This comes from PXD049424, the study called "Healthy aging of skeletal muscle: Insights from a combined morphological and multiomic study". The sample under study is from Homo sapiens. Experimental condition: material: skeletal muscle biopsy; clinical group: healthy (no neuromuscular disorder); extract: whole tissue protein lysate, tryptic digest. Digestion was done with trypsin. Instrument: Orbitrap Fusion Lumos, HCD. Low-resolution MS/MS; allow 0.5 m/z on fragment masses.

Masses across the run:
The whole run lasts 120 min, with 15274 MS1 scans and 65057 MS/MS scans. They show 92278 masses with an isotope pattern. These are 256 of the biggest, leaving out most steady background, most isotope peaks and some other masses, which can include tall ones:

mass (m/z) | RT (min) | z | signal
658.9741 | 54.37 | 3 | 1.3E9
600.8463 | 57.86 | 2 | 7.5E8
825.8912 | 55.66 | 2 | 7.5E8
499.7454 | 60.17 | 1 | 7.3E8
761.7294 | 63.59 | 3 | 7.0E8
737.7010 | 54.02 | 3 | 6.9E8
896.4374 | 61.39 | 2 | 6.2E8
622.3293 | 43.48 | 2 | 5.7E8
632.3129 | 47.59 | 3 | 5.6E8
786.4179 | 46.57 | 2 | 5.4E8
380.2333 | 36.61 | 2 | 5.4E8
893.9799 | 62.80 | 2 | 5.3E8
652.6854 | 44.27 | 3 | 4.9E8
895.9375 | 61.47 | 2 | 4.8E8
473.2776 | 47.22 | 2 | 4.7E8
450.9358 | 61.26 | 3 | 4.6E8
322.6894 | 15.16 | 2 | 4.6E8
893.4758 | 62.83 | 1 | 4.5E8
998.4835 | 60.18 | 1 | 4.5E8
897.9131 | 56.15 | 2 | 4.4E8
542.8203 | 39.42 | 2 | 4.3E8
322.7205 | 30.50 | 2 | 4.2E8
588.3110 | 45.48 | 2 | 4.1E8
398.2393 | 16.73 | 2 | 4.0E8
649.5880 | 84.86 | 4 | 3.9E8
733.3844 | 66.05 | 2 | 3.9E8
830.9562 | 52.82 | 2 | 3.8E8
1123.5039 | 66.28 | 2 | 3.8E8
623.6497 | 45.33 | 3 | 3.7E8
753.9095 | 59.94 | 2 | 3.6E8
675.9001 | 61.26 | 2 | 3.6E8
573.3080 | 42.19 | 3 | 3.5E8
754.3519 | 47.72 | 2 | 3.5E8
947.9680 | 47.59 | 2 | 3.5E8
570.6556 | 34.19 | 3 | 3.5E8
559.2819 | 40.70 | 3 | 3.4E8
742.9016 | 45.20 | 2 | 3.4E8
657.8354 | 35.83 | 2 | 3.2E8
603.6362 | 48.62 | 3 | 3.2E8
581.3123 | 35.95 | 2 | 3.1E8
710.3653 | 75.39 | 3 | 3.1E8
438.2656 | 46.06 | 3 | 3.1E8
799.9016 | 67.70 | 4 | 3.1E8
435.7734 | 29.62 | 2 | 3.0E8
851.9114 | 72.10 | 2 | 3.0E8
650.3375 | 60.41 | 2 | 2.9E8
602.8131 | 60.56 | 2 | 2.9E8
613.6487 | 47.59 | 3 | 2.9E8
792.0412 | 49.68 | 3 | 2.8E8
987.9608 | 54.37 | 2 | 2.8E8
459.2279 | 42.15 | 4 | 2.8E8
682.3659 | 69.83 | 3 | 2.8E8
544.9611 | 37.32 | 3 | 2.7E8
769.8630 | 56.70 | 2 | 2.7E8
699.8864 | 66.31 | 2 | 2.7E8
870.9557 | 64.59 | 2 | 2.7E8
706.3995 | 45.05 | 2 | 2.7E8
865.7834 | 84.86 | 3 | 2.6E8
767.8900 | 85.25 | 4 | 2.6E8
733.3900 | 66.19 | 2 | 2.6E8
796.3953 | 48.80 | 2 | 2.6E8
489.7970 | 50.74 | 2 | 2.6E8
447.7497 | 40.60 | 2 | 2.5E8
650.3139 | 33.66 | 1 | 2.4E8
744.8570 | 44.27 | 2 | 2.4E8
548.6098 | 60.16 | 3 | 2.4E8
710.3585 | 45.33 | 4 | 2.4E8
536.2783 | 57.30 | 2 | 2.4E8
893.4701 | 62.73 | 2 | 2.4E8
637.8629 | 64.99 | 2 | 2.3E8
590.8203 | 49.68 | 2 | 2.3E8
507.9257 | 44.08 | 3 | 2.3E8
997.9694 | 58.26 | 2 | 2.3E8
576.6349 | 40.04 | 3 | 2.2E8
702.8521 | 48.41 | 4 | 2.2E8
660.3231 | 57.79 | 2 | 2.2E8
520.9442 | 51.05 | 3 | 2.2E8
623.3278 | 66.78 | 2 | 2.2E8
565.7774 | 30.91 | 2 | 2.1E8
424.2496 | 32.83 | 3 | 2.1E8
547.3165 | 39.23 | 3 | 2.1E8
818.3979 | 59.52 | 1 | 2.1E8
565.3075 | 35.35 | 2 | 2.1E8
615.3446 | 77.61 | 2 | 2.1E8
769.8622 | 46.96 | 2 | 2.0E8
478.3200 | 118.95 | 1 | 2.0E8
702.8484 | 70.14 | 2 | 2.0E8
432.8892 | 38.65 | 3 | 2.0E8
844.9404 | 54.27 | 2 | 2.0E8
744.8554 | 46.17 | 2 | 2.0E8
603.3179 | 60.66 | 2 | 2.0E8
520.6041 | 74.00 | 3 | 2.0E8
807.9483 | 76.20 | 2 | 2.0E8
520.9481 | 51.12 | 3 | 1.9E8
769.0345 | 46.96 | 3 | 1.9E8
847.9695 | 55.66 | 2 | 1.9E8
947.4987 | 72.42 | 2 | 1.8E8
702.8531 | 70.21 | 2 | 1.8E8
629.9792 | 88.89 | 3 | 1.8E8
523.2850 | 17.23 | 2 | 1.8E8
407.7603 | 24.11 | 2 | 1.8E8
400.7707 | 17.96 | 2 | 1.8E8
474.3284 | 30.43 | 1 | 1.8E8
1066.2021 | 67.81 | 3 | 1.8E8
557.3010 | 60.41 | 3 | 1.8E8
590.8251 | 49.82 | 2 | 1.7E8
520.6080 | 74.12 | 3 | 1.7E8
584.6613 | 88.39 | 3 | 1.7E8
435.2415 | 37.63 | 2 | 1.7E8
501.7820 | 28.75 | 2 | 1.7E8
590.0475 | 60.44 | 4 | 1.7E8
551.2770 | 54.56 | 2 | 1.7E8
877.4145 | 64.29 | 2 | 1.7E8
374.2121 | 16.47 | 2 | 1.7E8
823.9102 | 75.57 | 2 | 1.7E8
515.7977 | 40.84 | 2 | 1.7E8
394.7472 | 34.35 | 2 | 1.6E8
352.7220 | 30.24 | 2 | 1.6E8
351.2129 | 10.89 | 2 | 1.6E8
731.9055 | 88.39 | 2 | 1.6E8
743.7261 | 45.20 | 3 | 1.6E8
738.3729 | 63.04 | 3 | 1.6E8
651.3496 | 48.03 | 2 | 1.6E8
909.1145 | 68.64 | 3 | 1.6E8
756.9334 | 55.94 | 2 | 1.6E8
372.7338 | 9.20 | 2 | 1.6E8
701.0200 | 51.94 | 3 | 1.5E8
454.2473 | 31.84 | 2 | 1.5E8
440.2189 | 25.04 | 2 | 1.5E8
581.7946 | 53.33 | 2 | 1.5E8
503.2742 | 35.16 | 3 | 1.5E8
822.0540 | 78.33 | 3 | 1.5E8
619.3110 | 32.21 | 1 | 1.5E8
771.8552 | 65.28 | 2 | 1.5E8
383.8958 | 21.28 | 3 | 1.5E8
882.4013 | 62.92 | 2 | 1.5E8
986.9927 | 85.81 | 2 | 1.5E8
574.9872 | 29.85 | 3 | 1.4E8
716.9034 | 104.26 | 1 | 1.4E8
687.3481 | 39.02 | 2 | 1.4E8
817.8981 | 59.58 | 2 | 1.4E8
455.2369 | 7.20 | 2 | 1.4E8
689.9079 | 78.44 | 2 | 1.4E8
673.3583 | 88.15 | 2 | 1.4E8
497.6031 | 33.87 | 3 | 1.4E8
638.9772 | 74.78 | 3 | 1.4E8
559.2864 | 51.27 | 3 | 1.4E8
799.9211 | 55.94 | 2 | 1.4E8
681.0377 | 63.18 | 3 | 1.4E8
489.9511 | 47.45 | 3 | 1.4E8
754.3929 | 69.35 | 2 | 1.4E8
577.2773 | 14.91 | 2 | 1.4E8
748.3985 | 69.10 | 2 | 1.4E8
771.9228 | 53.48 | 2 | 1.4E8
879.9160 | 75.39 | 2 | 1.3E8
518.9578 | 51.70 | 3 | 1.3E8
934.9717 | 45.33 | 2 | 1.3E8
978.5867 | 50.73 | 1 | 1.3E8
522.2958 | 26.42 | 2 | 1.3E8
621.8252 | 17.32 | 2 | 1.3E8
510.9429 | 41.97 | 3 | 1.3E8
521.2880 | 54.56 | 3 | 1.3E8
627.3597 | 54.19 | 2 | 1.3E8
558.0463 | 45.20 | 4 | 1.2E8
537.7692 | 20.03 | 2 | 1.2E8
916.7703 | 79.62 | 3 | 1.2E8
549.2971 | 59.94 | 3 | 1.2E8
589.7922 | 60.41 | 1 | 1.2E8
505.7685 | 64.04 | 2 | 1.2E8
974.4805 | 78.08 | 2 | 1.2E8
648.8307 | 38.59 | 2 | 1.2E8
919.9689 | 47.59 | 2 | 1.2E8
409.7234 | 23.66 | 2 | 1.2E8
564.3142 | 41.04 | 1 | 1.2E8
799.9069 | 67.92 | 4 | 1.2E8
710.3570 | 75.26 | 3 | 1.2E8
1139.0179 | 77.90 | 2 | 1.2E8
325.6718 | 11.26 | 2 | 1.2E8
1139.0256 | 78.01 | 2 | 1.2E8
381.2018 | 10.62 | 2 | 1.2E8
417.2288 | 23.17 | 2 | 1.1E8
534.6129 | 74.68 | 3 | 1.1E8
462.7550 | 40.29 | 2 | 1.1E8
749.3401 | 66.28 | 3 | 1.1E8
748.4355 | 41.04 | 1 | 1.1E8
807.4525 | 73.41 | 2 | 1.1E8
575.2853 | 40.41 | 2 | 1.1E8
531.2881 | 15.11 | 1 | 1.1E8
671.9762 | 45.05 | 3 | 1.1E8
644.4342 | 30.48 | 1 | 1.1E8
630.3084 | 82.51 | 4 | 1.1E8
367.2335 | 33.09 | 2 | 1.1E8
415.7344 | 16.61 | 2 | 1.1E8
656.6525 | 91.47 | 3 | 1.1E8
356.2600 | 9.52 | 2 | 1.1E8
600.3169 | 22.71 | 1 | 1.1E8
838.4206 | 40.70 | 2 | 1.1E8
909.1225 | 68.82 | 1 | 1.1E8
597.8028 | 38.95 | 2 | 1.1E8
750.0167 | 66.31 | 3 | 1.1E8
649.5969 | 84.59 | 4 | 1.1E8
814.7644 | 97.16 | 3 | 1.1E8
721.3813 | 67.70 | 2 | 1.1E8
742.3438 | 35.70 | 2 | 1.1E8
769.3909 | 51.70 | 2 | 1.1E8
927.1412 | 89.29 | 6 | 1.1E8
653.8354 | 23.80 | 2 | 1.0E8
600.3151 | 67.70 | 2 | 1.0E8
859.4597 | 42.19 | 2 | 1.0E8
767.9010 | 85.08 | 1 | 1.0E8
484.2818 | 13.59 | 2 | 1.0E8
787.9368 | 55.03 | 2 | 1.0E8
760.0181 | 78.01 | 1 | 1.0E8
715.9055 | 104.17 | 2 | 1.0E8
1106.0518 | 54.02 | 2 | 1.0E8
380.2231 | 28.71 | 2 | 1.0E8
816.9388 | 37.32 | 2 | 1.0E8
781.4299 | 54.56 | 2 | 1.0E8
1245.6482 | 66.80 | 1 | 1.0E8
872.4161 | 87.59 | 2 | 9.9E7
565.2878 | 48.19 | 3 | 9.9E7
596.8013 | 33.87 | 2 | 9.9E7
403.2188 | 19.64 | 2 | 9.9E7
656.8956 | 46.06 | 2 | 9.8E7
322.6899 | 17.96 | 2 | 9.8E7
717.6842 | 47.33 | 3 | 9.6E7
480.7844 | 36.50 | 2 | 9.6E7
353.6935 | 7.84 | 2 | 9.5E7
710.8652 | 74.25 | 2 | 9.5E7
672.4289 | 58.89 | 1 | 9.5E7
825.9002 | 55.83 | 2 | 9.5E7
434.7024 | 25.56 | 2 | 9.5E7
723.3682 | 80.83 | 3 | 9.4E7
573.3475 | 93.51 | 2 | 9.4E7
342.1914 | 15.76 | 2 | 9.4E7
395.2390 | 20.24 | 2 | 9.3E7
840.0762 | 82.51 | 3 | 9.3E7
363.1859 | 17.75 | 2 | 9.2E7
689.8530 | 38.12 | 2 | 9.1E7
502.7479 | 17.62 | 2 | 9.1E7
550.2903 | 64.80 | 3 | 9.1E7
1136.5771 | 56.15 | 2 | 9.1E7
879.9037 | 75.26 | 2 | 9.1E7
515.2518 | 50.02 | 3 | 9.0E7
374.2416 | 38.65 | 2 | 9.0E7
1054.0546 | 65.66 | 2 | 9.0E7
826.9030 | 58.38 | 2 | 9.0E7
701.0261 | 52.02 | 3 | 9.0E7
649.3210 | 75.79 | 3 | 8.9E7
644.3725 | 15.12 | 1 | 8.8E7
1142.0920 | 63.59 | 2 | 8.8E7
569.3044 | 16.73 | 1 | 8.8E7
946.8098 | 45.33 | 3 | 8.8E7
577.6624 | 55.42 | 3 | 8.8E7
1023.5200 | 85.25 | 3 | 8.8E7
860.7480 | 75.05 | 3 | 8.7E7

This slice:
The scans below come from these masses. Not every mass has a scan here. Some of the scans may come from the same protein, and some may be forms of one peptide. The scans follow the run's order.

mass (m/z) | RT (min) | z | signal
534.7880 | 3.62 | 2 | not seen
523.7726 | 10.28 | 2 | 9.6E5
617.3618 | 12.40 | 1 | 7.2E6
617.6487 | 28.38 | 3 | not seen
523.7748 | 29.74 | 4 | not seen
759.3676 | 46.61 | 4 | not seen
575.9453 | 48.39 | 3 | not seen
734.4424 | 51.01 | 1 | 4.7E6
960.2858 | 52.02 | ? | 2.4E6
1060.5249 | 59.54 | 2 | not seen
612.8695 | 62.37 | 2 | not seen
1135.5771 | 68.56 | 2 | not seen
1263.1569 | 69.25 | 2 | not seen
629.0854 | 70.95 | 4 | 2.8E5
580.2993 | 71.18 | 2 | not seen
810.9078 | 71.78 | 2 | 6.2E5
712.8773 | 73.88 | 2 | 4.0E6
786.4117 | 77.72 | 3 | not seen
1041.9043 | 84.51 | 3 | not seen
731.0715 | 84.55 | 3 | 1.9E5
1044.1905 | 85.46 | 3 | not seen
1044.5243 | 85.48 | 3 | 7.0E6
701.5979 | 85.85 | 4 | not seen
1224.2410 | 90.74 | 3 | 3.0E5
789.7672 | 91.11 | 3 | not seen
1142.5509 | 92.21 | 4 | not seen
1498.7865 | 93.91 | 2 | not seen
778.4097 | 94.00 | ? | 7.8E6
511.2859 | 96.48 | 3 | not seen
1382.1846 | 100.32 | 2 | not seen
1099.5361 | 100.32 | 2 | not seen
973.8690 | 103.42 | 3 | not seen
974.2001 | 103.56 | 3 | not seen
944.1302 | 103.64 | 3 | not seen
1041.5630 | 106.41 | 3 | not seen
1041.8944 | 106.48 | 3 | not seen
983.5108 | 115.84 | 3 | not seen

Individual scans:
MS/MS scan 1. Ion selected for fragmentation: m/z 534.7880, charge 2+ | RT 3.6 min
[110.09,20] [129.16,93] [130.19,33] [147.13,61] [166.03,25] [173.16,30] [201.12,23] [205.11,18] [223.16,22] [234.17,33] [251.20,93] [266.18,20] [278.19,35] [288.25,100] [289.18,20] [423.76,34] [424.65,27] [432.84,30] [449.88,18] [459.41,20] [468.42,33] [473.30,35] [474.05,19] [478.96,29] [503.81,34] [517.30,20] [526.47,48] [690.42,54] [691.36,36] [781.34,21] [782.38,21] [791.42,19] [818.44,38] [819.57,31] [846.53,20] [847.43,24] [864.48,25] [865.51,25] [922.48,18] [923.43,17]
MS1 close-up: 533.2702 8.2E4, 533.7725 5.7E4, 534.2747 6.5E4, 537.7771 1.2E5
What it could be: no confident match

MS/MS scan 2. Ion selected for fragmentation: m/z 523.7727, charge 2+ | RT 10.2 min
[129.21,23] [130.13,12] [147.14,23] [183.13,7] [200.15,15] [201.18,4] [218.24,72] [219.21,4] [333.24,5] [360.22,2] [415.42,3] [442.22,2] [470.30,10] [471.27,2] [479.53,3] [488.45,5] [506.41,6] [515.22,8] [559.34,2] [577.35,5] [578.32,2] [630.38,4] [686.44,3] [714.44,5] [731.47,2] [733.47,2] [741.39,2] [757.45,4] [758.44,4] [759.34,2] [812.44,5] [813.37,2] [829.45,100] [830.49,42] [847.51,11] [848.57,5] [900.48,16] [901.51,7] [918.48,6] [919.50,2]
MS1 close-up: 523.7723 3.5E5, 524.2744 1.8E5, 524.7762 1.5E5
What it could be:
1. QAMQEQLAK: toss-up
2. KAAM[Oxidation]AEPNAK: long shot
Fragment annotation (top candidate): y1-18 = 129.21 | y1 = 147.14 | b2-17 = 183.13 | b2 = 200.15 | y2 = 218.24 | b7-17 = 812.44 | b7-17 isotope = 813.37 | b7 = 829.45 | b7 isotope = 830.49 | y7 = 847.51 | y7 isotope = 848.57 | b8 = 900.48 | y8 = 918.48 | y8 isotope = 919.50

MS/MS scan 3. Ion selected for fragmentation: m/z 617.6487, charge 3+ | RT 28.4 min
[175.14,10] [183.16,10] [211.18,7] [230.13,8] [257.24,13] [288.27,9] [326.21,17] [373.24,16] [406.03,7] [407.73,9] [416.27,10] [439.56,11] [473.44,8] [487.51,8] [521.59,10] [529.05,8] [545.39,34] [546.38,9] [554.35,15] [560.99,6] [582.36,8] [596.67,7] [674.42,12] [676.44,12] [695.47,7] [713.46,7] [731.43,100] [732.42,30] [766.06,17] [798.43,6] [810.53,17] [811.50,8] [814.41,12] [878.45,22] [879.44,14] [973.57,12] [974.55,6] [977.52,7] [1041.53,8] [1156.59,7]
What it could be:
1. KKPLDIDYM[Oxidation]GEEQLR: near certain
Source protein: Troponin T, slow skeletal muscle (TNNT1, P13805)
Fragment annotation: y1 = 175.14 | b2 = 257.24 | y2 = 288.27 | a3 = 326.21 | b7^2 = 406.03 | y3 = 416.27 | y7^2 = 439.56 | b8^2 = 487.51 | y8^2 = 521.59 | y4 = 545.39 | y4 isotope = 546.38 | b9^2 = 560.99 | b5 = 582.36 | y5 = 674.42 | b6 = 695.47 | y6-18 = 713.46 | y6 = 731.43 | y6 isotope = 732.42 | b7 = 810.53 | b7 isotope = 811.50 | y7 = 878.45 | y7 isotope = 879.44 | b8 = 973.57 | b8 isotope = 974.55 | y8 = 1041.53 | y9 = 1156.59

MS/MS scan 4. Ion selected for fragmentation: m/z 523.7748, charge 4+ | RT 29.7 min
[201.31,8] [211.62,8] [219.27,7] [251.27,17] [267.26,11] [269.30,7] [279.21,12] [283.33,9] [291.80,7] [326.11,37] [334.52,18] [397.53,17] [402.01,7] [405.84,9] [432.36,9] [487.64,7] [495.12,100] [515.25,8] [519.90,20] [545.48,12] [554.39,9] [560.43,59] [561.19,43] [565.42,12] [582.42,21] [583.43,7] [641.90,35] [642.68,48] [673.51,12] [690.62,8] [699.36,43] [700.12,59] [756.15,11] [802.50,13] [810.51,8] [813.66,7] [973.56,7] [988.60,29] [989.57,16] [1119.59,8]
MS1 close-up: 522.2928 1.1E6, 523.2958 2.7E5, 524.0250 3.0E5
Compared with scan 3, this peptide measures about 241.15 Da heavier. The peaks in common include that scan's b5, b7, b7^2 and b8^2. Shifted by that mass, divided by the ion's charge: that scan's y7 to 1119.59 (y9 here), y7^2 to 560.43 (y9^2 here), y8^2 to 641.90 (y10^2 here).
What it could be:
1. KKPLDIDYMGEEQLREK: near certain
Source protein: a variant or close relative of Troponin T, slow skeletal muscle (TNNT1, P13805)
Fragment annotation: b5^2 = 291.80 | y6^2 = 402.01 | b7^2 = 405.84 | y3 = 432.36 | b8^2 = 487.64 | y8^2 = 495.12 | y4 = 545.48 | b14^3 or a5 = 554.39 | y9^2 = 560.43 | b5-17 = 565.42 | b5 = 582.42 | b5 isotope = 583.43 | y10^2 = 641.90 | y5 = 673.51 | y11-18^2 = 690.62 | y11^2 = 699.36 | y12^2 = 756.15 | y6 = 802.50 | b7 = 810.51 | y13^2 = 813.66 | y8 = 988.60 | y8 isotope = 989.57 | y9 = 1119.59

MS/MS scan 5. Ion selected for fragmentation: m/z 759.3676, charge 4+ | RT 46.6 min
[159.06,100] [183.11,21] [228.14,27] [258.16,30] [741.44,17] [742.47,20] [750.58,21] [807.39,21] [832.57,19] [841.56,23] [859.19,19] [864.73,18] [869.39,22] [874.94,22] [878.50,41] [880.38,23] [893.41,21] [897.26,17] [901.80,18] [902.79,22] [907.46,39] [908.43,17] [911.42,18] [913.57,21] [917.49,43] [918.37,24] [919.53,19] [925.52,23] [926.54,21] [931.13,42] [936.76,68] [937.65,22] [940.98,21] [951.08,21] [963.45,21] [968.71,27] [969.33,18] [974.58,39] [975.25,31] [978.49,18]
What it could be: no reliable match

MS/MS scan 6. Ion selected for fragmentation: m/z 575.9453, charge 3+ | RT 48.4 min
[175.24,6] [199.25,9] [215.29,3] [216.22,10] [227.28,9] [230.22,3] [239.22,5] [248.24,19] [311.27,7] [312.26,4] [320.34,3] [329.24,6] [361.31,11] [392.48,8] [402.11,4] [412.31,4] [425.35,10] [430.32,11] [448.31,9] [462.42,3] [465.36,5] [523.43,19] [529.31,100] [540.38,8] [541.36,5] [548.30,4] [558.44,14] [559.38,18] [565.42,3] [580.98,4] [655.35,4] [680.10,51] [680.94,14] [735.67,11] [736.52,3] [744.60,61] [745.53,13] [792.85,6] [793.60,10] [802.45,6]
What it could be:
1. [Formyl]-IPEGERVDFDDIHR: very likely
Source protein: Troponin T, slow skeletal muscle (TNNT1, P13805)
Fragment annotation: y1 = 175.24 | b2 = 239.22 | y3 = 425.35 | y13^3 = 529.31 | y4 = 540.38 | y5 = 655.35 | y11^2 = 680.10 | y12-18^2 = 735.67 | y12^2 = 744.60 | y6 = 802.45

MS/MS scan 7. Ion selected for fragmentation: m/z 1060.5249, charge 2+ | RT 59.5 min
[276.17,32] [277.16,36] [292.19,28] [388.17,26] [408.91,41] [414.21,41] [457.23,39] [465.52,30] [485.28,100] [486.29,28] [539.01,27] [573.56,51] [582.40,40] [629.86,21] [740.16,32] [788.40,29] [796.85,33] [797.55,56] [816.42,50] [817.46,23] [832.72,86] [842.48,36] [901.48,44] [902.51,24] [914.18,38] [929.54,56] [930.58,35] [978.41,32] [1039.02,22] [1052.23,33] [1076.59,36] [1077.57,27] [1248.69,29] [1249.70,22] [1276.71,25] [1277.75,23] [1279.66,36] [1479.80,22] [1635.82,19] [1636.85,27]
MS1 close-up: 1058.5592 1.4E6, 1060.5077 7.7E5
What it could be: no reliable match

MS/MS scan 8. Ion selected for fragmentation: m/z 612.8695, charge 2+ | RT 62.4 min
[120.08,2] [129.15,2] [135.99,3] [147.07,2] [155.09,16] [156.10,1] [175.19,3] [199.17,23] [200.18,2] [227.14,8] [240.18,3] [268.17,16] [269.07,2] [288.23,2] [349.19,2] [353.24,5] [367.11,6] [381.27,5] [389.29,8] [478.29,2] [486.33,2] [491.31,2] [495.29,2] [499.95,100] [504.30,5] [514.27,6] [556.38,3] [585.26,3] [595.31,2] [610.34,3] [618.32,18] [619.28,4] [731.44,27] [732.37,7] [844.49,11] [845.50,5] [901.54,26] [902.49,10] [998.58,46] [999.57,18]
What it could be:
1. ILPGILNDTLR: near certain
Source protein: Kelch-like protein 40 (KLHL40, Q2TBA0)
Fragment annotation: y1 = 175.19 | a2 = 199.17 | b2 = 227.14 | y2 = 288.23 | a4 = 353.24 | b4 = 381.27 | y3 = 389.29 | y4-18 = 486.33 | y9^2 = 499.95 | y4 = 504.30 | y10^2 = 556.38 | y5 = 618.32 | y5 isotope = 619.28 | y6 = 731.44 | y6 isotope = 732.37 | y7 = 844.49 | y7 isotope = 845.50 | y8 = 901.54 | y8 isotope = 902.49 | y9 = 998.58 | y9 isotope = 999.57

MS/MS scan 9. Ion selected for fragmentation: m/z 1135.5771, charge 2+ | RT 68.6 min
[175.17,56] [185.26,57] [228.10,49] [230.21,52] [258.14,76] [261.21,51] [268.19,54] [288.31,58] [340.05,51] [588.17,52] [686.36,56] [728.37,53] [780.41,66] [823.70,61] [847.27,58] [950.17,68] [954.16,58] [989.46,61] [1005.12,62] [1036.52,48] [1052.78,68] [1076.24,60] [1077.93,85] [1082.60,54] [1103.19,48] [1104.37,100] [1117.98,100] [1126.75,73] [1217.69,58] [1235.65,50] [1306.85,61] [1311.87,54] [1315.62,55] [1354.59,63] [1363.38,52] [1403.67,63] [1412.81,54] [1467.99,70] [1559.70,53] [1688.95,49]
What it could be:
1. GQDAPLEFTFHVEITPNVQK: very likely
Source protein: Microtubule-associated protein tau (MAPT, P10636)
Fragment annotation: y6 = 686.36 | y13^2 = 780.41 | y16^2 = 950.17 | precursor-18^2 = 1126.75 | y11 = 1311.87 | y12 = 1412.81 | y13 = 1559.70 | y14 = 1688.95

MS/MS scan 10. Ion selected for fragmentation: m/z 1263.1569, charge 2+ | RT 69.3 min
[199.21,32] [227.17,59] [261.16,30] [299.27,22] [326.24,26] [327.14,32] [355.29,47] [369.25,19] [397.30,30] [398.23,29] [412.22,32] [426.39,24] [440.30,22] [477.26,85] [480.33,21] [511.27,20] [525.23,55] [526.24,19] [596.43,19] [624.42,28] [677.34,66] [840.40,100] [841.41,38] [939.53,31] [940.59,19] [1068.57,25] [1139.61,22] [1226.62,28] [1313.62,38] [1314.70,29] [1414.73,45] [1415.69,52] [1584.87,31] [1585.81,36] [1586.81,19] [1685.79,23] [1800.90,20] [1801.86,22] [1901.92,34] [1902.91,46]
What it could be:
1. IIVAAGVTDTGLTSSAEVYSITDNK: near certain
Source protein: Kelch-like protein 40 (KLHL40, Q2TBA0)
Fragment annotation: a2 = 199.21 | b2 = 227.17 | y2 = 261.16 | b3 = 326.24 | a4 = 369.25 | b4 = 397.30 | a5 = 440.30 | y4 = 477.26 | b6 = 525.23 | b6 isotope = 526.24 | a7 = 596.43 | b7 = 624.42 | y6 = 677.34 | y7 = 840.40 | y7 isotope = 841.41 | y8 = 939.53 | y8 isotope = 940.59 | y9 = 1068.57 | y10 = 1139.61 | y11 = 1226.62 | y12 = 1313.62 | y12 isotope = 1314.70 | y13 = 1414.73 | y15 = 1584.87 | y15 isotope = 1585.81 | y16 = 1685.79 | y17 = 1800.90 | y17 isotope = 1801.86 | y18 = 1901.92 | y18 isotope = 1902.91

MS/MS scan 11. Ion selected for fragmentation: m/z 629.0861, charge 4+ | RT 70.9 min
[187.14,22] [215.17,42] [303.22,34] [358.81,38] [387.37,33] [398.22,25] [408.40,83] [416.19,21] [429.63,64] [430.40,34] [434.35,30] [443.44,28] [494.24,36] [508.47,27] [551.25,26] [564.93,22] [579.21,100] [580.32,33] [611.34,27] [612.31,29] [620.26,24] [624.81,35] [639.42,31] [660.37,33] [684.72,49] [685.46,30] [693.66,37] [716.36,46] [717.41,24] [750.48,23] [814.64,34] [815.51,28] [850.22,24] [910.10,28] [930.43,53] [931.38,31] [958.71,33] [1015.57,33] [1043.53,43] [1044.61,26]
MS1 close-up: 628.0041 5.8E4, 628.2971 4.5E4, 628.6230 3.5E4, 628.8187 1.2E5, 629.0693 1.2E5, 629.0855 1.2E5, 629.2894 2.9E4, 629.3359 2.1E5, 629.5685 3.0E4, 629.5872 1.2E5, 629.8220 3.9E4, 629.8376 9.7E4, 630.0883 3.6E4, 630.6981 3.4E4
What it could be:
1. RMEKDLLELQTLIDVHFEQR: near certain
Source protein: Troponin T, slow skeletal muscle (TNNT1, P13805)
Fragment annotation: y2 = 303.22 | y5^2 = 358.81 | b6^2 = 387.37 | y6^2 = 408.40 | b8^2 = 508.47 | b9^2 = 564.93 | y4 = 579.21 | y4 isotope = 580.32 | precursor-18^4 = 624.81 | b5 = 660.37 | y11^2 = 693.66 | y5 = 716.36 | y5 isotope = 717.41 | y13^2 = 814.64 | b14^2 = 850.22 | y7 = 930.43 | y7 isotope = 931.38 | b8 = 1015.57 | y8 = 1043.53 | y8 isotope = 1044.61

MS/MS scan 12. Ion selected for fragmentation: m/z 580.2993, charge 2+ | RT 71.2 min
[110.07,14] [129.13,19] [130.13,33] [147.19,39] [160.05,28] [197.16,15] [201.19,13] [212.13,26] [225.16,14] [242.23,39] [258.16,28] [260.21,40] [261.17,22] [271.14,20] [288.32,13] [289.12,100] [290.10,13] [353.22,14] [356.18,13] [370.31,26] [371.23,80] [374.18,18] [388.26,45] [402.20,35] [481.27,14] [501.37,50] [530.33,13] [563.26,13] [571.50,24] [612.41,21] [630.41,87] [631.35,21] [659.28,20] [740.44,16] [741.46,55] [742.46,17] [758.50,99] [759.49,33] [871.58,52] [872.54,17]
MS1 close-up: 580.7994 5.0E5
What it could be:
1. IQQMEQLNR: near certain
Source protein: E3 ubiquitin-protein ligase HECW1 (HECW1, Q76N89) (or a close relative)
Fragment annotation: b2-17 = 225.16 | b2 = 242.23 | y2-18 = 271.14 | y2 = 289.12 | b3-17 = 353.22 | b3 = 370.31 | y3 = 402.20 | b4 = 501.37 | y4 = 530.33 | precursor-18^2 = 571.50 | b5-18 = 612.41 | b5 = 630.41 | b5 isotope = 631.35 | y5 = 659.28 | b6-18 = 740.44 | b6 = 758.50 | b6 isotope = 759.49 | b7 = 871.58 | b7 isotope = 872.54

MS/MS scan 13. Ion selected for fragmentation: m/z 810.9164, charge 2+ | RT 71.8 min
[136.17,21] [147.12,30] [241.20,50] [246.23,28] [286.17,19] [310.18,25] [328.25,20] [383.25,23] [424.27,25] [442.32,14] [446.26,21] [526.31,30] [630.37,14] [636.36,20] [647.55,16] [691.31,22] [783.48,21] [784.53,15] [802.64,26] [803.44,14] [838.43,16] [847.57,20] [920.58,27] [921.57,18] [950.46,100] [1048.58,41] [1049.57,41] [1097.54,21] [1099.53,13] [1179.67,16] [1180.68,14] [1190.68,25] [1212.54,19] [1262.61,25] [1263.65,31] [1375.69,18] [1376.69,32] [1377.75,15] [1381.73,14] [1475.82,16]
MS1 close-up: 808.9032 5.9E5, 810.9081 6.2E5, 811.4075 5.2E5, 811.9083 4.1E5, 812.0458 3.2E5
What it could be:
1. [Formyl]-VLSNMGAHFGGYLVK: very likely
Source protein: Troponin T, slow skeletal muscle (TNNT1, P13805)
Fragment annotation: Imm-Y = 136.17 | y1 = 147.12 | b2 = 241.20 | y2 = 246.23 | b3-18 = 310.18 | b3 = 328.25 | b4-18 = 424.27 | b4 = 442.32 | b6 = 630.37 | y6 = 636.36 | y12^2 = 647.55 | y7 = 783.48 | b8 = 838.43 | y8 = 920.58 | y8 isotope = 921.57 | y10 = 1048.58 | b11 = 1099.53 | y11 = 1179.67 | y11 isotope = 1180.68 | b12 = 1262.61 | b13 = 1375.69 | y14-18 = 1475.82

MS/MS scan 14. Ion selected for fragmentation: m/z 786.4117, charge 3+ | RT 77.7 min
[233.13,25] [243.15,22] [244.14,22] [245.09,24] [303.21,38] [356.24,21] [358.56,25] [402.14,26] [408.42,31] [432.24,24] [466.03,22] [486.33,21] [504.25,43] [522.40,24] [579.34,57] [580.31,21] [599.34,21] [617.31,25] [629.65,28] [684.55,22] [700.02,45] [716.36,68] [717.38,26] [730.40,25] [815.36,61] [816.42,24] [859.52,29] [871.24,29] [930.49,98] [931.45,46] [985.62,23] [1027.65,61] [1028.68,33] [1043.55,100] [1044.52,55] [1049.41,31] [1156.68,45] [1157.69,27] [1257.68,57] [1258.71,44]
Relative to scan 11, the neutral mass is about 156.10 Da lighter. Shared peaks include that scan's y2, y4, y5, y6^2, y7 and y8. Moved by the same mass: scan 11's b5 to 504.25 (b4 here), b8 to 859.52 (b7 here).
What it could be:
1. MEKDLLELQTLIDVHFEQR: near certain
Source protein: Troponin T, slow skeletal muscle (TNNT1, P13805)
Fragment annotation: a2 = 233.13 | b2-18 = 243.15 | y2 = 303.21 | y6^2 = 408.42 | y3 = 432.24 | y7^2 = 466.03 | b4-18 = 486.33 | b4 = 504.25 | y8^2 = 522.40 | y4 = 579.34 | y4 isotope = 580.31 | b5-18 = 599.34 | b5 = 617.31 | y10^2 = 629.65 | y11-18^2 = 684.55 | y17^3 = 700.02 | y5 = 716.36 | y5 isotope = 717.38 | b6 = 730.40 | y6 = 815.36 | y6 isotope = 816.42 | b7 = 859.52 | y14^2 = 871.24 | y7 = 930.49 | y7 isotope = 931.45 | y8 = 1043.55 | y8 isotope = 1044.52 | y17^2 = 1049.41 | y9 = 1156.68 | y9 isotope = 1157.69 | y10 = 1257.68 | y10 isotope = 1258.71

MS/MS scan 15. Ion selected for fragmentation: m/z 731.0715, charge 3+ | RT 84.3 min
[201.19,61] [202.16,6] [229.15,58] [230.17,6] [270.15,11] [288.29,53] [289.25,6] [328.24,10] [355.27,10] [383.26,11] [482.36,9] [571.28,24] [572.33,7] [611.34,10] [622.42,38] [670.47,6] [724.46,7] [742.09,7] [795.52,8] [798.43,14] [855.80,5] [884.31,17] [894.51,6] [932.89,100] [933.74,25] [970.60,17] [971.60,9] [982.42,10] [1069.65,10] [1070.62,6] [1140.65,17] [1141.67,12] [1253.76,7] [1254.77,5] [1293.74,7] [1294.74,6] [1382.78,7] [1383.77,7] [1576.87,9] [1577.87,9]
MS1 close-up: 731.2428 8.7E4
What it could be:
1. DIVPGDIVEIAVGDKVPADIR: near certain
Source protein: Sarcoplasmic/endoplasmic reticulum calcium ATPase 2 (ATP2A2, P16615)
Fragment annotation: a2 = 201.19 | b2 = 229.15 | y2-18 = 270.15 | y2 = 288.29 | b3 = 328.24 | b5 = 482.36 | y5 = 571.28 | y5 isotope = 572.33 | b12^2 = 611.34 | y18^3 = 622.42 | y6 = 670.47 | y7 = 798.43 | y16^2 = 855.80 | y17^2 = 884.31 | y18^2 = 932.89 | y9 = 970.60 | y9 isotope = 971.60 | y19^2 = 982.42 | y10 = 1069.65 | y10 isotope = 1070.62 | y11 = 1140.65 | y11 isotope = 1141.67 | y12 = 1253.76 | y12 isotope = 1254.77 | y13 = 1382.78 | y13 isotope = 1383.77 | y15-18 = 1576.87 | y15-18 isotope = 1577.87

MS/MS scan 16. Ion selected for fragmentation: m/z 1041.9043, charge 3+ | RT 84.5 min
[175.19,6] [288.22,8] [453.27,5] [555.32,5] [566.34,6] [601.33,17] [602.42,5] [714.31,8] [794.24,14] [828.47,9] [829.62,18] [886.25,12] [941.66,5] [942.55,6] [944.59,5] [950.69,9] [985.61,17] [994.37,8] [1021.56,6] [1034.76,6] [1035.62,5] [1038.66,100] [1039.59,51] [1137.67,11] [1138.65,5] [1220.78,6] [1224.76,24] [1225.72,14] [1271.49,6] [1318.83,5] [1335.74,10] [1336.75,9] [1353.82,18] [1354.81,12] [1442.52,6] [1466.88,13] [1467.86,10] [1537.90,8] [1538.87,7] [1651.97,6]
What it could be:
1. KLNNLTFLYLDHNALESVPLNLPESLR: near certain
Source protein: Mimecan (OGN, P20774)
Fragment annotation: y1 = 175.19 | y2 = 288.22 | b4-17 = 453.27 | a5 = 555.32 | b5-17 = 566.34 | y5 = 601.33 | y5 isotope = 602.42 | y6 = 714.31 | b13^2 = 794.24 | y7 = 828.47 | b14^2 = 829.62 | b15^2 or y16-18^2 = 886.25 | b8 = 944.59 | b16^2 = 950.69 | b17^2 = 994.37 | y9-17 = 1021.56 | b18-18^2 = 1034.76 | y9 = 1038.66 | y9 isotope = 1039.59 | y10 = 1137.67 | y10 isotope = 1138.65 | y11 = 1224.76 | y11 isotope = 1225.72 | y22^2 = 1271.49 | b11 = 1335.74 | y12 = 1353.82 | y12 isotope = 1354.81 | y13 = 1466.88 | y13 isotope = 1467.86 | y14 = 1537.90 | y14 isotope = 1538.87 | y15 = 1651.97

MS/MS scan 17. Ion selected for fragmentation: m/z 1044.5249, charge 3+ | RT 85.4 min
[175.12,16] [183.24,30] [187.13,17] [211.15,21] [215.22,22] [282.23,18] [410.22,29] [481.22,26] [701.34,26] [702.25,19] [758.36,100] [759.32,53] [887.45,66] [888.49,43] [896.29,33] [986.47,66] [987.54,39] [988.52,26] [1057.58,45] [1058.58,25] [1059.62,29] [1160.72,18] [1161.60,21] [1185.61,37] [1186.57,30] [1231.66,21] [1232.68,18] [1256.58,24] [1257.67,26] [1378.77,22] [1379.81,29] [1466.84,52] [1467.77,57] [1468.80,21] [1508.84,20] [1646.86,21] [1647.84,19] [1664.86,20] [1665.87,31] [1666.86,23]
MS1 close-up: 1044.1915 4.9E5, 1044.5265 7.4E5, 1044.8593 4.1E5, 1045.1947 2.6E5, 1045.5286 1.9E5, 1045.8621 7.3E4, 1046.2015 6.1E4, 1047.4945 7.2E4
What it could be:
1. DVVFNYLHATAFQGTPLAQAVEGPSENVR via the M+1 peak: likely
Source protein: Cytochrome b-c1 complex subunit 1, mitochondrial (UQCRC1, P31930), if the peptide is right
Fragment annotation: y1 = 175.12 | a2 = 187.13 | b2 = 215.22 | y6 = 701.34 | y7 = 758.36 | y7 isotope = 759.32 | y8 = 887.45 | y8 isotope = 888.49 | y9 = 986.47 | y9 isotope = 987.54 | y10 = 1057.58 | y10 isotope = 1058.58 | b9 = 1059.62 | b10 = 1160.72 | y11 = 1185.61 | y11 isotope = 1186.57 | b11 = 1231.66 | b11 isotope = 1232.68 | y12 = 1256.58 | b12 = 1378.77 | y14 = 1466.84 | y14 isotope = 1467.77 | b15-18 = 1646.86 | b15-18 isotope = 1647.84 | b15 = 1664.86

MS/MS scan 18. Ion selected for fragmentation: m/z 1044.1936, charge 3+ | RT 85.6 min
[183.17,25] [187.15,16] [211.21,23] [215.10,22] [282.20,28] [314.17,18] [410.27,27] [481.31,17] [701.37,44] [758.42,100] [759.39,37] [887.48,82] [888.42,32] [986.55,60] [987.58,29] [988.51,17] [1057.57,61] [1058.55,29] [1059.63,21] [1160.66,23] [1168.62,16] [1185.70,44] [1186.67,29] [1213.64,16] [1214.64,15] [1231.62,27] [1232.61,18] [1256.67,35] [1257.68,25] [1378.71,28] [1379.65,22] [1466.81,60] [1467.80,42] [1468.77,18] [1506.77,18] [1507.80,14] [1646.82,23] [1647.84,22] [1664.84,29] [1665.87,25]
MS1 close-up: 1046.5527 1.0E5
What it could be:
1. DVVFNYLHATAFQGTPLAQAVEGPSENVR: near certain
Source protein: Cytochrome b-c1 complex subunit 1, mitochondrial (UQCRC1, P31930)
Fragment annotation: a2 = 187.15 | b2 = 215.10 | b3 = 314.17 | y6 = 701.37 | y7 = 758.42 | y7 isotope = 759.39 | y8 = 887.48 | y8 isotope = 888.42 | y9 = 986.55 | y9 isotope = 987.58 | y10 = 1057.57 | y10 isotope = 1058.55 | b10 = 1160.66 | y11-17 = 1168.62 | y11 = 1185.70 | y11 isotope = 1186.67 | b11-18 = 1213.64 | b11 = 1231.62 | b11 isotope = 1232.61 | y12 = 1256.67 | y12 isotope = 1257.68 | b12 = 1378.71 | b12 isotope = 1379.65 | y14 = 1466.81 | y14 isotope = 1467.80 | b13 = 1506.77 | b13 isotope = 1507.80 | b15-18 = 1646.82 | b15-18 isotope = 1647.84 | b15 = 1664.84 | b15 isotope = 1665.87

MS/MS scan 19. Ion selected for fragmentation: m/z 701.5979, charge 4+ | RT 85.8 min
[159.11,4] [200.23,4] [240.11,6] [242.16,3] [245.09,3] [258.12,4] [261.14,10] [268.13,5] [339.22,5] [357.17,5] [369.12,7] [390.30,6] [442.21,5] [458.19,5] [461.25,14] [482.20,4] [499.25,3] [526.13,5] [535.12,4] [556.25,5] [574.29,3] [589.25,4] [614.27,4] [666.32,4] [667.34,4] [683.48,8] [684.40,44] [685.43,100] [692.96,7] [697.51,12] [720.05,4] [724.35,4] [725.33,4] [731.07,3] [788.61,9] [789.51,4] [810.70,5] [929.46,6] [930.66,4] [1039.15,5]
What it could be:
1. [Formyl]-EKAQELSDWIHQLESEKFDLMAK: long shot
2. EK[Formyl]AQELSDWIHQLESEKFDLMAK: long shot
Source protein: Troponin T, slow skeletal muscle (TNNT1, P13805), if the peptide is right
Fragment annotation (top candidate): Imm-W = 159.11 | y2-18 = 200.23 | a2 = 258.12 | b2-18 = 268.13 | b3-18 = 339.22 | b3 = 357.17 | b5 = 614.27 | b11^2 = 683.48 | precursor-18^4 = 697.51 | y12^2 = 720.05 | y6 = 724.35 | y13^2 = 788.61 | b8 = 929.46 | b8 isotope = 930.66 | y17^2 = 1039.15

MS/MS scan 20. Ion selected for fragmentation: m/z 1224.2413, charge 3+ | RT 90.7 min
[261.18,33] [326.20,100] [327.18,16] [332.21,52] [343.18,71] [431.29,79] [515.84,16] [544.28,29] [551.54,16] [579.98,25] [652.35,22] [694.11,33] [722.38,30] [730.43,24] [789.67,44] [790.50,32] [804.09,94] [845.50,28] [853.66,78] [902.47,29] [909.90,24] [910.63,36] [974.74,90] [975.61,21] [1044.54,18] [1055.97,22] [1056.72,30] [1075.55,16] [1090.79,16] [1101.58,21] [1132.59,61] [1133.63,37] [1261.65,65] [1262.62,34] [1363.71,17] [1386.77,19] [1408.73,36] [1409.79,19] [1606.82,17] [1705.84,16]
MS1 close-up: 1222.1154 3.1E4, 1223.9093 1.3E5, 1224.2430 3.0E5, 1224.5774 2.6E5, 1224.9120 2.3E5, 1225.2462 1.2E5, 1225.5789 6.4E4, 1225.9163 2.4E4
What it could be: none found

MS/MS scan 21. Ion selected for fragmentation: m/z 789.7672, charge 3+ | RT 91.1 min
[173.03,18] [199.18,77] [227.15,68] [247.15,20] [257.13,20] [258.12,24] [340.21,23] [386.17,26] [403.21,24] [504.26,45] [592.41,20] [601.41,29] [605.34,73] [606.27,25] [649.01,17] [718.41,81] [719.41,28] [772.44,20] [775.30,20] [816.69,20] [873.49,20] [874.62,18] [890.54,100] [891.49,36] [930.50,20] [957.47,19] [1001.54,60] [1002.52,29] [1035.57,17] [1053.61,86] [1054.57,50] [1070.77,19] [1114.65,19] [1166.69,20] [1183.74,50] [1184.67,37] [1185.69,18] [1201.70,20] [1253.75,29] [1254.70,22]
What it could be:
1. IILGGFSQGGALSLYTALTTQQK: near certain
Source protein: Acyl-protein thioesterase 1 (LYPLA1, O75608)
Fragment annotation: a2 = 199.18 | b2 = 227.15 | y2-18 = 257.13 | y2-17 = 258.12 | b3 = 340.21 | y3-17 = 386.17 | y3 = 403.21 | y4 = 504.26 | b13-18^2 = 592.41 | b6 = 601.41 | y5 = 605.34 | y5 isotope = 606.27 | b14-18^2 = 649.01 | y6 = 718.41 | y7-17 = 772.44 | b17-18^2 = 816.69 | b9 = 873.49 | y8 = 890.54 | y8 isotope = 891.49 | b10 = 930.50 | y18^2 = 957.47 | b11 = 1001.54 | b11 isotope = 1002.52 | y9-18 = 1035.57 | y9 = 1053.61 | y9 isotope = 1054.57 | b12 = 1114.65 | y10 = 1166.69 | b13 = 1201.70 | y11 = 1253.75 | y11 isotope = 1254.70

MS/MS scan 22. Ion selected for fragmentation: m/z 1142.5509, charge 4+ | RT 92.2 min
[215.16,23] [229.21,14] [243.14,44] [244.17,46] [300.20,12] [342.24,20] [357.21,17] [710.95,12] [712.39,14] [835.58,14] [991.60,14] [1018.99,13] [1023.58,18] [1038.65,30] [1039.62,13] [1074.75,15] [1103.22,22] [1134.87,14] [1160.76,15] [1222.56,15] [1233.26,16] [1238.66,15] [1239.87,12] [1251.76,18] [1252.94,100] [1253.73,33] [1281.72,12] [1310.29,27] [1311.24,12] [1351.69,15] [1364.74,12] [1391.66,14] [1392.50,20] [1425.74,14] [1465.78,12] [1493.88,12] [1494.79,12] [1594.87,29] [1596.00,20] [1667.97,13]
What it could be:
1. IEVEQALAHPYLEQYYDPSDEPIAEAPFKFDMELDDLPK via the M+1 peak: very likely
Source protein: Mitogen-activated protein kinase 1 (MAPK1, P28482)
Fragment annotation: a2 = 215.16 | b2 = 243.14 | y2 = 244.17 | b5^2 = 300.20 | b3 = 342.24 | y3 = 357.21 | y22^3 = 835.58 | b9 = 991.60 | y18^2 = 1038.65 | y19^2 = 1103.22 | y20^2 = 1160.76 | y10 = 1222.56 | b11 = 1251.76 | y22^2 = 1252.94 | y23^2 = 1310.29 | b12 = 1364.74 | y24^2 = 1391.66 | a13 = 1465.78 | b13 = 1493.88 | b13 isotope = 1494.79 | y13 = 1594.87 | y13 isotope = 1596.00

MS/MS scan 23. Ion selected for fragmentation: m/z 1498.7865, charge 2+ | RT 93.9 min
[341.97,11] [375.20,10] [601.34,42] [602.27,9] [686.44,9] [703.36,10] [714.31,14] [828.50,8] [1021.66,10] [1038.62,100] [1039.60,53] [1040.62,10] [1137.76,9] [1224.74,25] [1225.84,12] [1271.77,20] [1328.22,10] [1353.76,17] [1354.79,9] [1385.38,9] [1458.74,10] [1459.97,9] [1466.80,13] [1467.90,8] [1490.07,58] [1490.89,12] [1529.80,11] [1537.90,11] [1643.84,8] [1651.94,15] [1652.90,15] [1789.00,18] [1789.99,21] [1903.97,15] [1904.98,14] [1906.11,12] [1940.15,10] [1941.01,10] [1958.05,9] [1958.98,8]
Relative to scan 16, this peptide measures about 127.13 Da lighter. Shared peaks include that scan's y7, y9, y10, y11, y12, y13, y14 and y22^2.
What it could be:
1. LNNLTFLYLDHN[Deamidated]ALESVPLNLPESLR: very likely
Source protein: Mimecan (OGN, P20774)
Fragment annotation: y3 = 375.20 | y5 = 601.34 | y5 isotope = 602.27 | b6-17 = 686.44 | b6 = 703.36 | y6 = 714.31 | y7 = 828.50 | y9-17 = 1021.66 | y9 = 1038.62 | y9 isotope = 1039.60 | y10 = 1137.76 | y11 = 1224.74 | y11 isotope = 1225.84 | y22^2 = 1271.77 | y23^2 = 1328.22 | y12 = 1353.76 | y12 isotope = 1354.79 | y24^2 = 1385.38 | y13 = 1466.80 | y13 isotope = 1467.90 | precursor-18^2 = 1490.07 | y14 = 1537.90 | b14 = 1643.84 | y15 = 1652.90 | y16 = 1789.99 | y17 = 1904.98 | y17 isotope = 1906.11

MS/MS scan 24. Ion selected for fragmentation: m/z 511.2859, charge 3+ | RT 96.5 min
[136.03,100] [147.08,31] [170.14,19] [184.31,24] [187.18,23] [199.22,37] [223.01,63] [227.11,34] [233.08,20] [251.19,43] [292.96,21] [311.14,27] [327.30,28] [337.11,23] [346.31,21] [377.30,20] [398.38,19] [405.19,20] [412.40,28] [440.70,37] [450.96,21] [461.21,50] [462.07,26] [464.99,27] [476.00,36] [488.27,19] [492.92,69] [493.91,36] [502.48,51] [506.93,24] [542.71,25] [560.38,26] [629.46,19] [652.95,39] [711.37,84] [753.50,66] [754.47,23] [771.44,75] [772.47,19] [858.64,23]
What it could be: no peptide assigned

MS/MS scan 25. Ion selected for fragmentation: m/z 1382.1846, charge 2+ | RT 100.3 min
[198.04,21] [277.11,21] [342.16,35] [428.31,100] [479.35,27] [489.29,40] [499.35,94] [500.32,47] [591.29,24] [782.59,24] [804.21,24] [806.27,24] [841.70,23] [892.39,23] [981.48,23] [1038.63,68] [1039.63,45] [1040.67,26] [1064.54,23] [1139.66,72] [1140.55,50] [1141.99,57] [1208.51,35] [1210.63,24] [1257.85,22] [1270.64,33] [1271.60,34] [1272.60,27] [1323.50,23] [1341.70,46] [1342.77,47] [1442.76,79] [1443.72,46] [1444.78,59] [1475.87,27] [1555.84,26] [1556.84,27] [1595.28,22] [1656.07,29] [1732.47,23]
What it could be:
1. IVEFLQSFDEITAMTGD[Dehydrated]GVNDAPALK: long shot
2. IVEFLQSFDEITAMTGDGVND[Dehydrated]APALK: long shot
Source protein: Sarcoplasmic/endoplasmic reticulum calcium ATPase 2 (ATP2A2, P16615), if the peptide is right
Fragment annotation (top candidate): b3 = 342.16 | y4 = 428.31 | b4 = 489.29 | y5 = 499.35 | y10 = 981.48 | y11 = 1038.63 | y11 isotope = 1039.63 | y12 = 1139.66 | y12 isotope = 1140.55 | b10 = 1208.51 | y13 = 1270.64 | y14 = 1341.70 | y14 isotope = 1342.77 | y15 = 1442.76 | y15 isotope = 1443.72 | b13-18 = 1475.87 | y16 = 1555.84 | y16 isotope = 1556.84

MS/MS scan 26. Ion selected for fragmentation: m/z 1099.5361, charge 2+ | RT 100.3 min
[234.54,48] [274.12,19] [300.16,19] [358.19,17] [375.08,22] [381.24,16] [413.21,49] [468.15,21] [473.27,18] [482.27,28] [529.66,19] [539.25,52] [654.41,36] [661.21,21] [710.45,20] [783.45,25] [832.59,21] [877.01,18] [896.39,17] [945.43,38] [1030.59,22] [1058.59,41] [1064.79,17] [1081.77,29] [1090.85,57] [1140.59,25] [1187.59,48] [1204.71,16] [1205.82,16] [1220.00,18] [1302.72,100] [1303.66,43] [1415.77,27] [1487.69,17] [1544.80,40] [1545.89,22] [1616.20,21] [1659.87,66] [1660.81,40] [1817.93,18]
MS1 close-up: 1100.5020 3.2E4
What it could be:
1. [Formyl]-RLDFTGNLIEDIEDGTFSK: likely
Source protein: Mimecan (OGN, P20774), if the peptide is right
Fragment annotation: y3 = 381.24 | b3 = 413.21 | y4 = 482.27 | y5 = 539.25 | y6 = 654.41 | b5 = 661.21 | y7 = 783.45 | b7 = 832.59 | y8 = 896.39 | b8 = 945.43 | a9 = 1030.59 | b9 = 1058.59 | precursor-18^2 = 1090.85 | y10 = 1140.59 | b10 = 1187.59 | b11 = 1302.72 | b11 isotope = 1303.66 | b12 = 1415.77 | b13 = 1544.80 | b13 isotope = 1545.89 | b14 = 1659.87 | b14 isotope = 1660.81 | b16 = 1817.93

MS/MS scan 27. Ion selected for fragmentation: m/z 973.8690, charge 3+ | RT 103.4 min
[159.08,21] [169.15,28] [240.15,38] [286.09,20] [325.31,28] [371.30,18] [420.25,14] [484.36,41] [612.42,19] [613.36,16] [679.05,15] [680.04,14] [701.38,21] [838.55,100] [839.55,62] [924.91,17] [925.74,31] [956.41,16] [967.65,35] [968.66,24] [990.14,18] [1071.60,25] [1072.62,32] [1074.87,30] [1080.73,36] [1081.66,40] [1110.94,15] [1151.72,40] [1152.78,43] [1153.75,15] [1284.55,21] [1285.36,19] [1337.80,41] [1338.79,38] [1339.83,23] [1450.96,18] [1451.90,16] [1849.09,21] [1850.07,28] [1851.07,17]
What it could be:
1. APALGGSFAGLEPMGLLWALEPEKPLVR: near certain
Source protein: Acyl-coenzyme A thioesterase 2, mitochondrial (ACOT2, P49753) (or a close relative)
Fragment annotation: Imm-W = 159.08 | b2 = 169.15 | b3 = 240.15 | a4 = 325.31 | y6^2 = 371.30 | y7^2 = 420.25 | y4 = 484.36 | y5 = 612.42 | b15^2 = 679.05 | b8 = 701.38 | y7 = 838.55 | y7 isotope = 839.55 | y16^2 = 924.91 | y8 = 967.65 | y8 isotope = 968.66 | b12 = 1071.60 | y19^2 = 1074.87 | y9 = 1080.73 | y10 = 1151.72 | y24^2 = 1284.55 | y11 = 1337.80 | y11 isotope = 1338.79 | y12 = 1450.96 | y12 isotope = 1451.90 | y16 = 1849.09 | y16 isotope = 1850.07

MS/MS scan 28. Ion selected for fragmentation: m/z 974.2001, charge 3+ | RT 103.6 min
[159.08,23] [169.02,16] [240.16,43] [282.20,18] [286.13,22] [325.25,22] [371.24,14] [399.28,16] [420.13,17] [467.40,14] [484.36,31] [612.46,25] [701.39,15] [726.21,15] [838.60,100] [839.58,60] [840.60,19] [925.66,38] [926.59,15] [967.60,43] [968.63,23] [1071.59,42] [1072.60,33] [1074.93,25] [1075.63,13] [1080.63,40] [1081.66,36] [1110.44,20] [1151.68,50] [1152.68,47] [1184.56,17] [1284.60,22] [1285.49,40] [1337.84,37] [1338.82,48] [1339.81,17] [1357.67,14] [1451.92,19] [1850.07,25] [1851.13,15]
What it could be: not identified

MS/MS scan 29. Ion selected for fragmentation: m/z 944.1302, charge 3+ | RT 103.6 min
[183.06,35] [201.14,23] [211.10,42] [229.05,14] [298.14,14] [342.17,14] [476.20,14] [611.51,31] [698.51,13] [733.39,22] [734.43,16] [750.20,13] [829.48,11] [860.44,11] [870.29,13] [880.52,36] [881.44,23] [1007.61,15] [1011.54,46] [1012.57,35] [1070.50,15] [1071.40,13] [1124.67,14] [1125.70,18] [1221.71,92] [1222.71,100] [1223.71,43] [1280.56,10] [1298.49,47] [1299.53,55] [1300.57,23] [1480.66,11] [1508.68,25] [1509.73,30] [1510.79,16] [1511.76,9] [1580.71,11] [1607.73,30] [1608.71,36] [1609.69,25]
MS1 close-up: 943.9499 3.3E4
What it could be:
1. DISILQCHGDCDPLVPLMFGSLTVEK: very likely
Source protein: Acyl-protein thioesterase 1 (LYPLA1, O75608)
Fragment annotation: a2 = 201.14 | b2-18 = 211.10 | b2 = 229.05 | b3-18 = 298.14 | y4 = 476.20 | y11^2 = 611.51 | y7 = 733.39 | y8 = 880.52 | y8 isotope = 881.44 | y9 = 1011.54 | y9 isotope = 1012.57 | y10 = 1124.67 | y11 = 1221.71

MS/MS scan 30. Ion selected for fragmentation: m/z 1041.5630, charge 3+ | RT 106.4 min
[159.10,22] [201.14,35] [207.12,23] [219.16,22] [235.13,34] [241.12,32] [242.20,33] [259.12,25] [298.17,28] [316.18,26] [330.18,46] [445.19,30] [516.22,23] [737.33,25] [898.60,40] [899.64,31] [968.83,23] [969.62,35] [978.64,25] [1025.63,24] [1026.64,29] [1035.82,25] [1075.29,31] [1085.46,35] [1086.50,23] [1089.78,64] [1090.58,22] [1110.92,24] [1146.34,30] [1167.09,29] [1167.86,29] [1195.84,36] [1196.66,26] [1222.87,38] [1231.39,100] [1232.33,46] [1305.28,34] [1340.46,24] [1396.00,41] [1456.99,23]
What it could be:
1. YAVDDVQYVDEIASVLTSQKPSVLLTLR: toss-up
Source protein: Xaa-Pro dipeptidase (PEPD, P12955), if the peptide is right
Fragment annotation: a2 = 207.12 | b2 = 235.13 | b3-18 = 316.18 | y8 = 898.60 | a9 = 1025.63 | y9 = 1026.64 | y20^2 = 1085.46 | y21^2 = 1167.09

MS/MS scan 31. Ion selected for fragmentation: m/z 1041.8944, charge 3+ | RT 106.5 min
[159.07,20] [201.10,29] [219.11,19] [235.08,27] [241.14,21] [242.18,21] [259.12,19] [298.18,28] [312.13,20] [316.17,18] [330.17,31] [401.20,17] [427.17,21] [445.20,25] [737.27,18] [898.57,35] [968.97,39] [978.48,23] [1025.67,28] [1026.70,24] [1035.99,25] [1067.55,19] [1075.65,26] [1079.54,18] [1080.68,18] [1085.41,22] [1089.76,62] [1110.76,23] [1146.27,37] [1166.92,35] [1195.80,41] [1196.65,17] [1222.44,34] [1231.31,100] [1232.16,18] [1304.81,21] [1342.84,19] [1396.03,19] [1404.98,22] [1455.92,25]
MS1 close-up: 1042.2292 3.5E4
What it could be:
1. YAVDDVQYVDEIASVLTSQKPSVLLTLR via the M+1 peak: very likely
Source protein: Xaa-Pro dipeptidase (PEPD, P12955)
Fragment annotation: b2 = 235.08 | b3-18 = 316.17 | y7^2 = 401.20 | y8 = 898.57 | y18^2 = 978.48 | y20^2 = 1085.41 | y21^2 = 1166.92 | y12 = 1342.84 | y13 = 1455.92

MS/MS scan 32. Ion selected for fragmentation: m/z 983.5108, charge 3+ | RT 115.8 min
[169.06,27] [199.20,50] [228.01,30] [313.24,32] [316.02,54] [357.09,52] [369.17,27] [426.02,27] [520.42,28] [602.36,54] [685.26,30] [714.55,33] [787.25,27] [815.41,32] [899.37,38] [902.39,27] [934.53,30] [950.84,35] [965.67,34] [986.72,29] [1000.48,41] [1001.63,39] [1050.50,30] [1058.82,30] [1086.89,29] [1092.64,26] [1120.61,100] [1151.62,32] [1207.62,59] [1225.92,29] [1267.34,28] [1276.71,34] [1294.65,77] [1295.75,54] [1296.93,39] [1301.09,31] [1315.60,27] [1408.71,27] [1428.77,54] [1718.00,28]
What it could be:
1. EDALKDLNTLAEDLLSSGTFNVDQIVK: very likely
Source protein: Spectrin alpha chain, erythrocytic 1 (SPTA1, P02549)
Fragment annotation: b3 = 316.02 | y5 = 602.36 | b13^2 = 714.55 | y7 = 815.41 | b8 = 899.37 | y25^3 = 902.39 | b18-18^2 or y26-18^3 = 934.53 | b9 = 1000.48 | b20-18^2 or b20-17^2 = 1058.82 | y10 = 1120.61 | y11 = 1207.62 | y12 = 1294.65 | b13 = 1428.77

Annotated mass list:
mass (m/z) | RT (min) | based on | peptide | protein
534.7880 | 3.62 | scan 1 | unknown | -
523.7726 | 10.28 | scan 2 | QAMQEQLAK (uncertain) | -
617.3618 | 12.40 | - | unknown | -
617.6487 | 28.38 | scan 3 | KKPLDIDYM[Oxidation]GEEQLR | TNNT1
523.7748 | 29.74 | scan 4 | KKPLDIDYMGEEQLREK | a variant or close relative of TNNT1
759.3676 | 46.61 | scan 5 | unknown | -
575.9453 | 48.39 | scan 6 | [Formyl]-IPEGERVDFDDIHR | TNNT1
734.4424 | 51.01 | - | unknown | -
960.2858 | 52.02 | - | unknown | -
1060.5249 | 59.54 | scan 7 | unknown | -
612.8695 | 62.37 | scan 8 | ILPGILNDTLR | KLHL40
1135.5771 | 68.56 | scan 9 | GQDAPLEFTFHVEITPNVQK | MAPT
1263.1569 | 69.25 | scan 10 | IIVAAGVTDTGLTSSAEVYSITDNK | KLHL40
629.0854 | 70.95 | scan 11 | RMEKDLLELQTLIDVHFEQR | TNNT1
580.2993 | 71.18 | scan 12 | IQQMEQLNR | HECW1 (or a close relative)
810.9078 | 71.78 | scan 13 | [Formyl]-VLSNMGAHFGGYLVK | TNNT1
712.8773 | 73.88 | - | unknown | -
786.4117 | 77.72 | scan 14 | MEKDLLELQTLIDVHFEQR | TNNT1
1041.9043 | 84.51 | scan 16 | KLNNLTFLYLDHNALESVPLNLPESLR | OGN
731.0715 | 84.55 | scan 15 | DIVPGDIVEIAVGDKVPADIR | ATP2A2
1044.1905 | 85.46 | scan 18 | DVVFNYLHATAFQGTPLAQAVEGPSENVR | UQCRC1
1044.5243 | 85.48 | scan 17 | DVVFNYLHATAFQGTPLAQAVEGPSENVR via the M+1 peak (uncertain) | UQCRC1, if the peptide is right
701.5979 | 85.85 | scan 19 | [Formyl]-EKAQELSDWIHQLESEKFDLMAK (only a guess) | TNNT1, if the peptide is right
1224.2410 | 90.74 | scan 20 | unknown | -
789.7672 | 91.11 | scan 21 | IILGGFSQGGALSLYTALTTQQK | LYPLA1
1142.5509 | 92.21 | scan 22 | IEVEQALAHPYLEQYYDPSDEPIAEAPFKFDMELDDLPK via the M+1 peak | MAPK1
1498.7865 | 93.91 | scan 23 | LNNLTFLYLDHN[Deamidated]ALESVPLNLPESLR | OGN
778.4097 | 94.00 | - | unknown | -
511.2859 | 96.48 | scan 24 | unknown | -
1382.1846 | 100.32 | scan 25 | IVEFLQSFDEITAMTGD[Dehydrated]GVNDAPALK (only a guess) | ATP2A2, if the peptide is right
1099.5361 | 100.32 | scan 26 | [Formyl]-RLDFTGNLIEDIEDGTFSK (uncertain) | OGN, if the peptide is right
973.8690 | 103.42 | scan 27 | APALGGSFAGLEPMGLLWALEPEKPLVR | ACOT2 (or a close relative)
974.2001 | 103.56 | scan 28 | unknown | -
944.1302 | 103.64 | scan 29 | DISILQCHGDCDPLVPLMFGSLTVEK | LYPLA1
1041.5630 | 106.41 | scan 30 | YAVDDVQYVDEIASVLTSQKPSVLLTLR (uncertain) | PEPD, if the peptide is right
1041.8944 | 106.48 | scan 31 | YAVDDVQYVDEIASVLTSQKPSVLLTLR via the M+1 peak | PEPD
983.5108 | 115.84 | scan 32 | EDALKDLNTLAEDLLSSGTFNVDQIVK | SPTA1

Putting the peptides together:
- Scans 3, 4, 6, 11, 13 and 14: 6 peptides of Troponin T, slow skeletal muscle (TNNT1, P13805) or of its close relatives. Scan 19 may belong here too.
- Scans 8 and 10: 2 peptides of Kelch-like protein 40 (KLHL40, Q2TBA0). These scans cover residues 301-311 and 512-536 of its 621 residues.
- Scans 16 and 23: 2 peptides of Mimecan (OGN, P20774). These scans cover residues 211-237 of its 298 residues. Scan 26 may belong here too.
- Scans 21 and 29: 2 peptides of Acyl-protein thioesterase 1 (LYPLA1, O75608). These scans cover residues 113-135 and 163-188 of its 230 residues.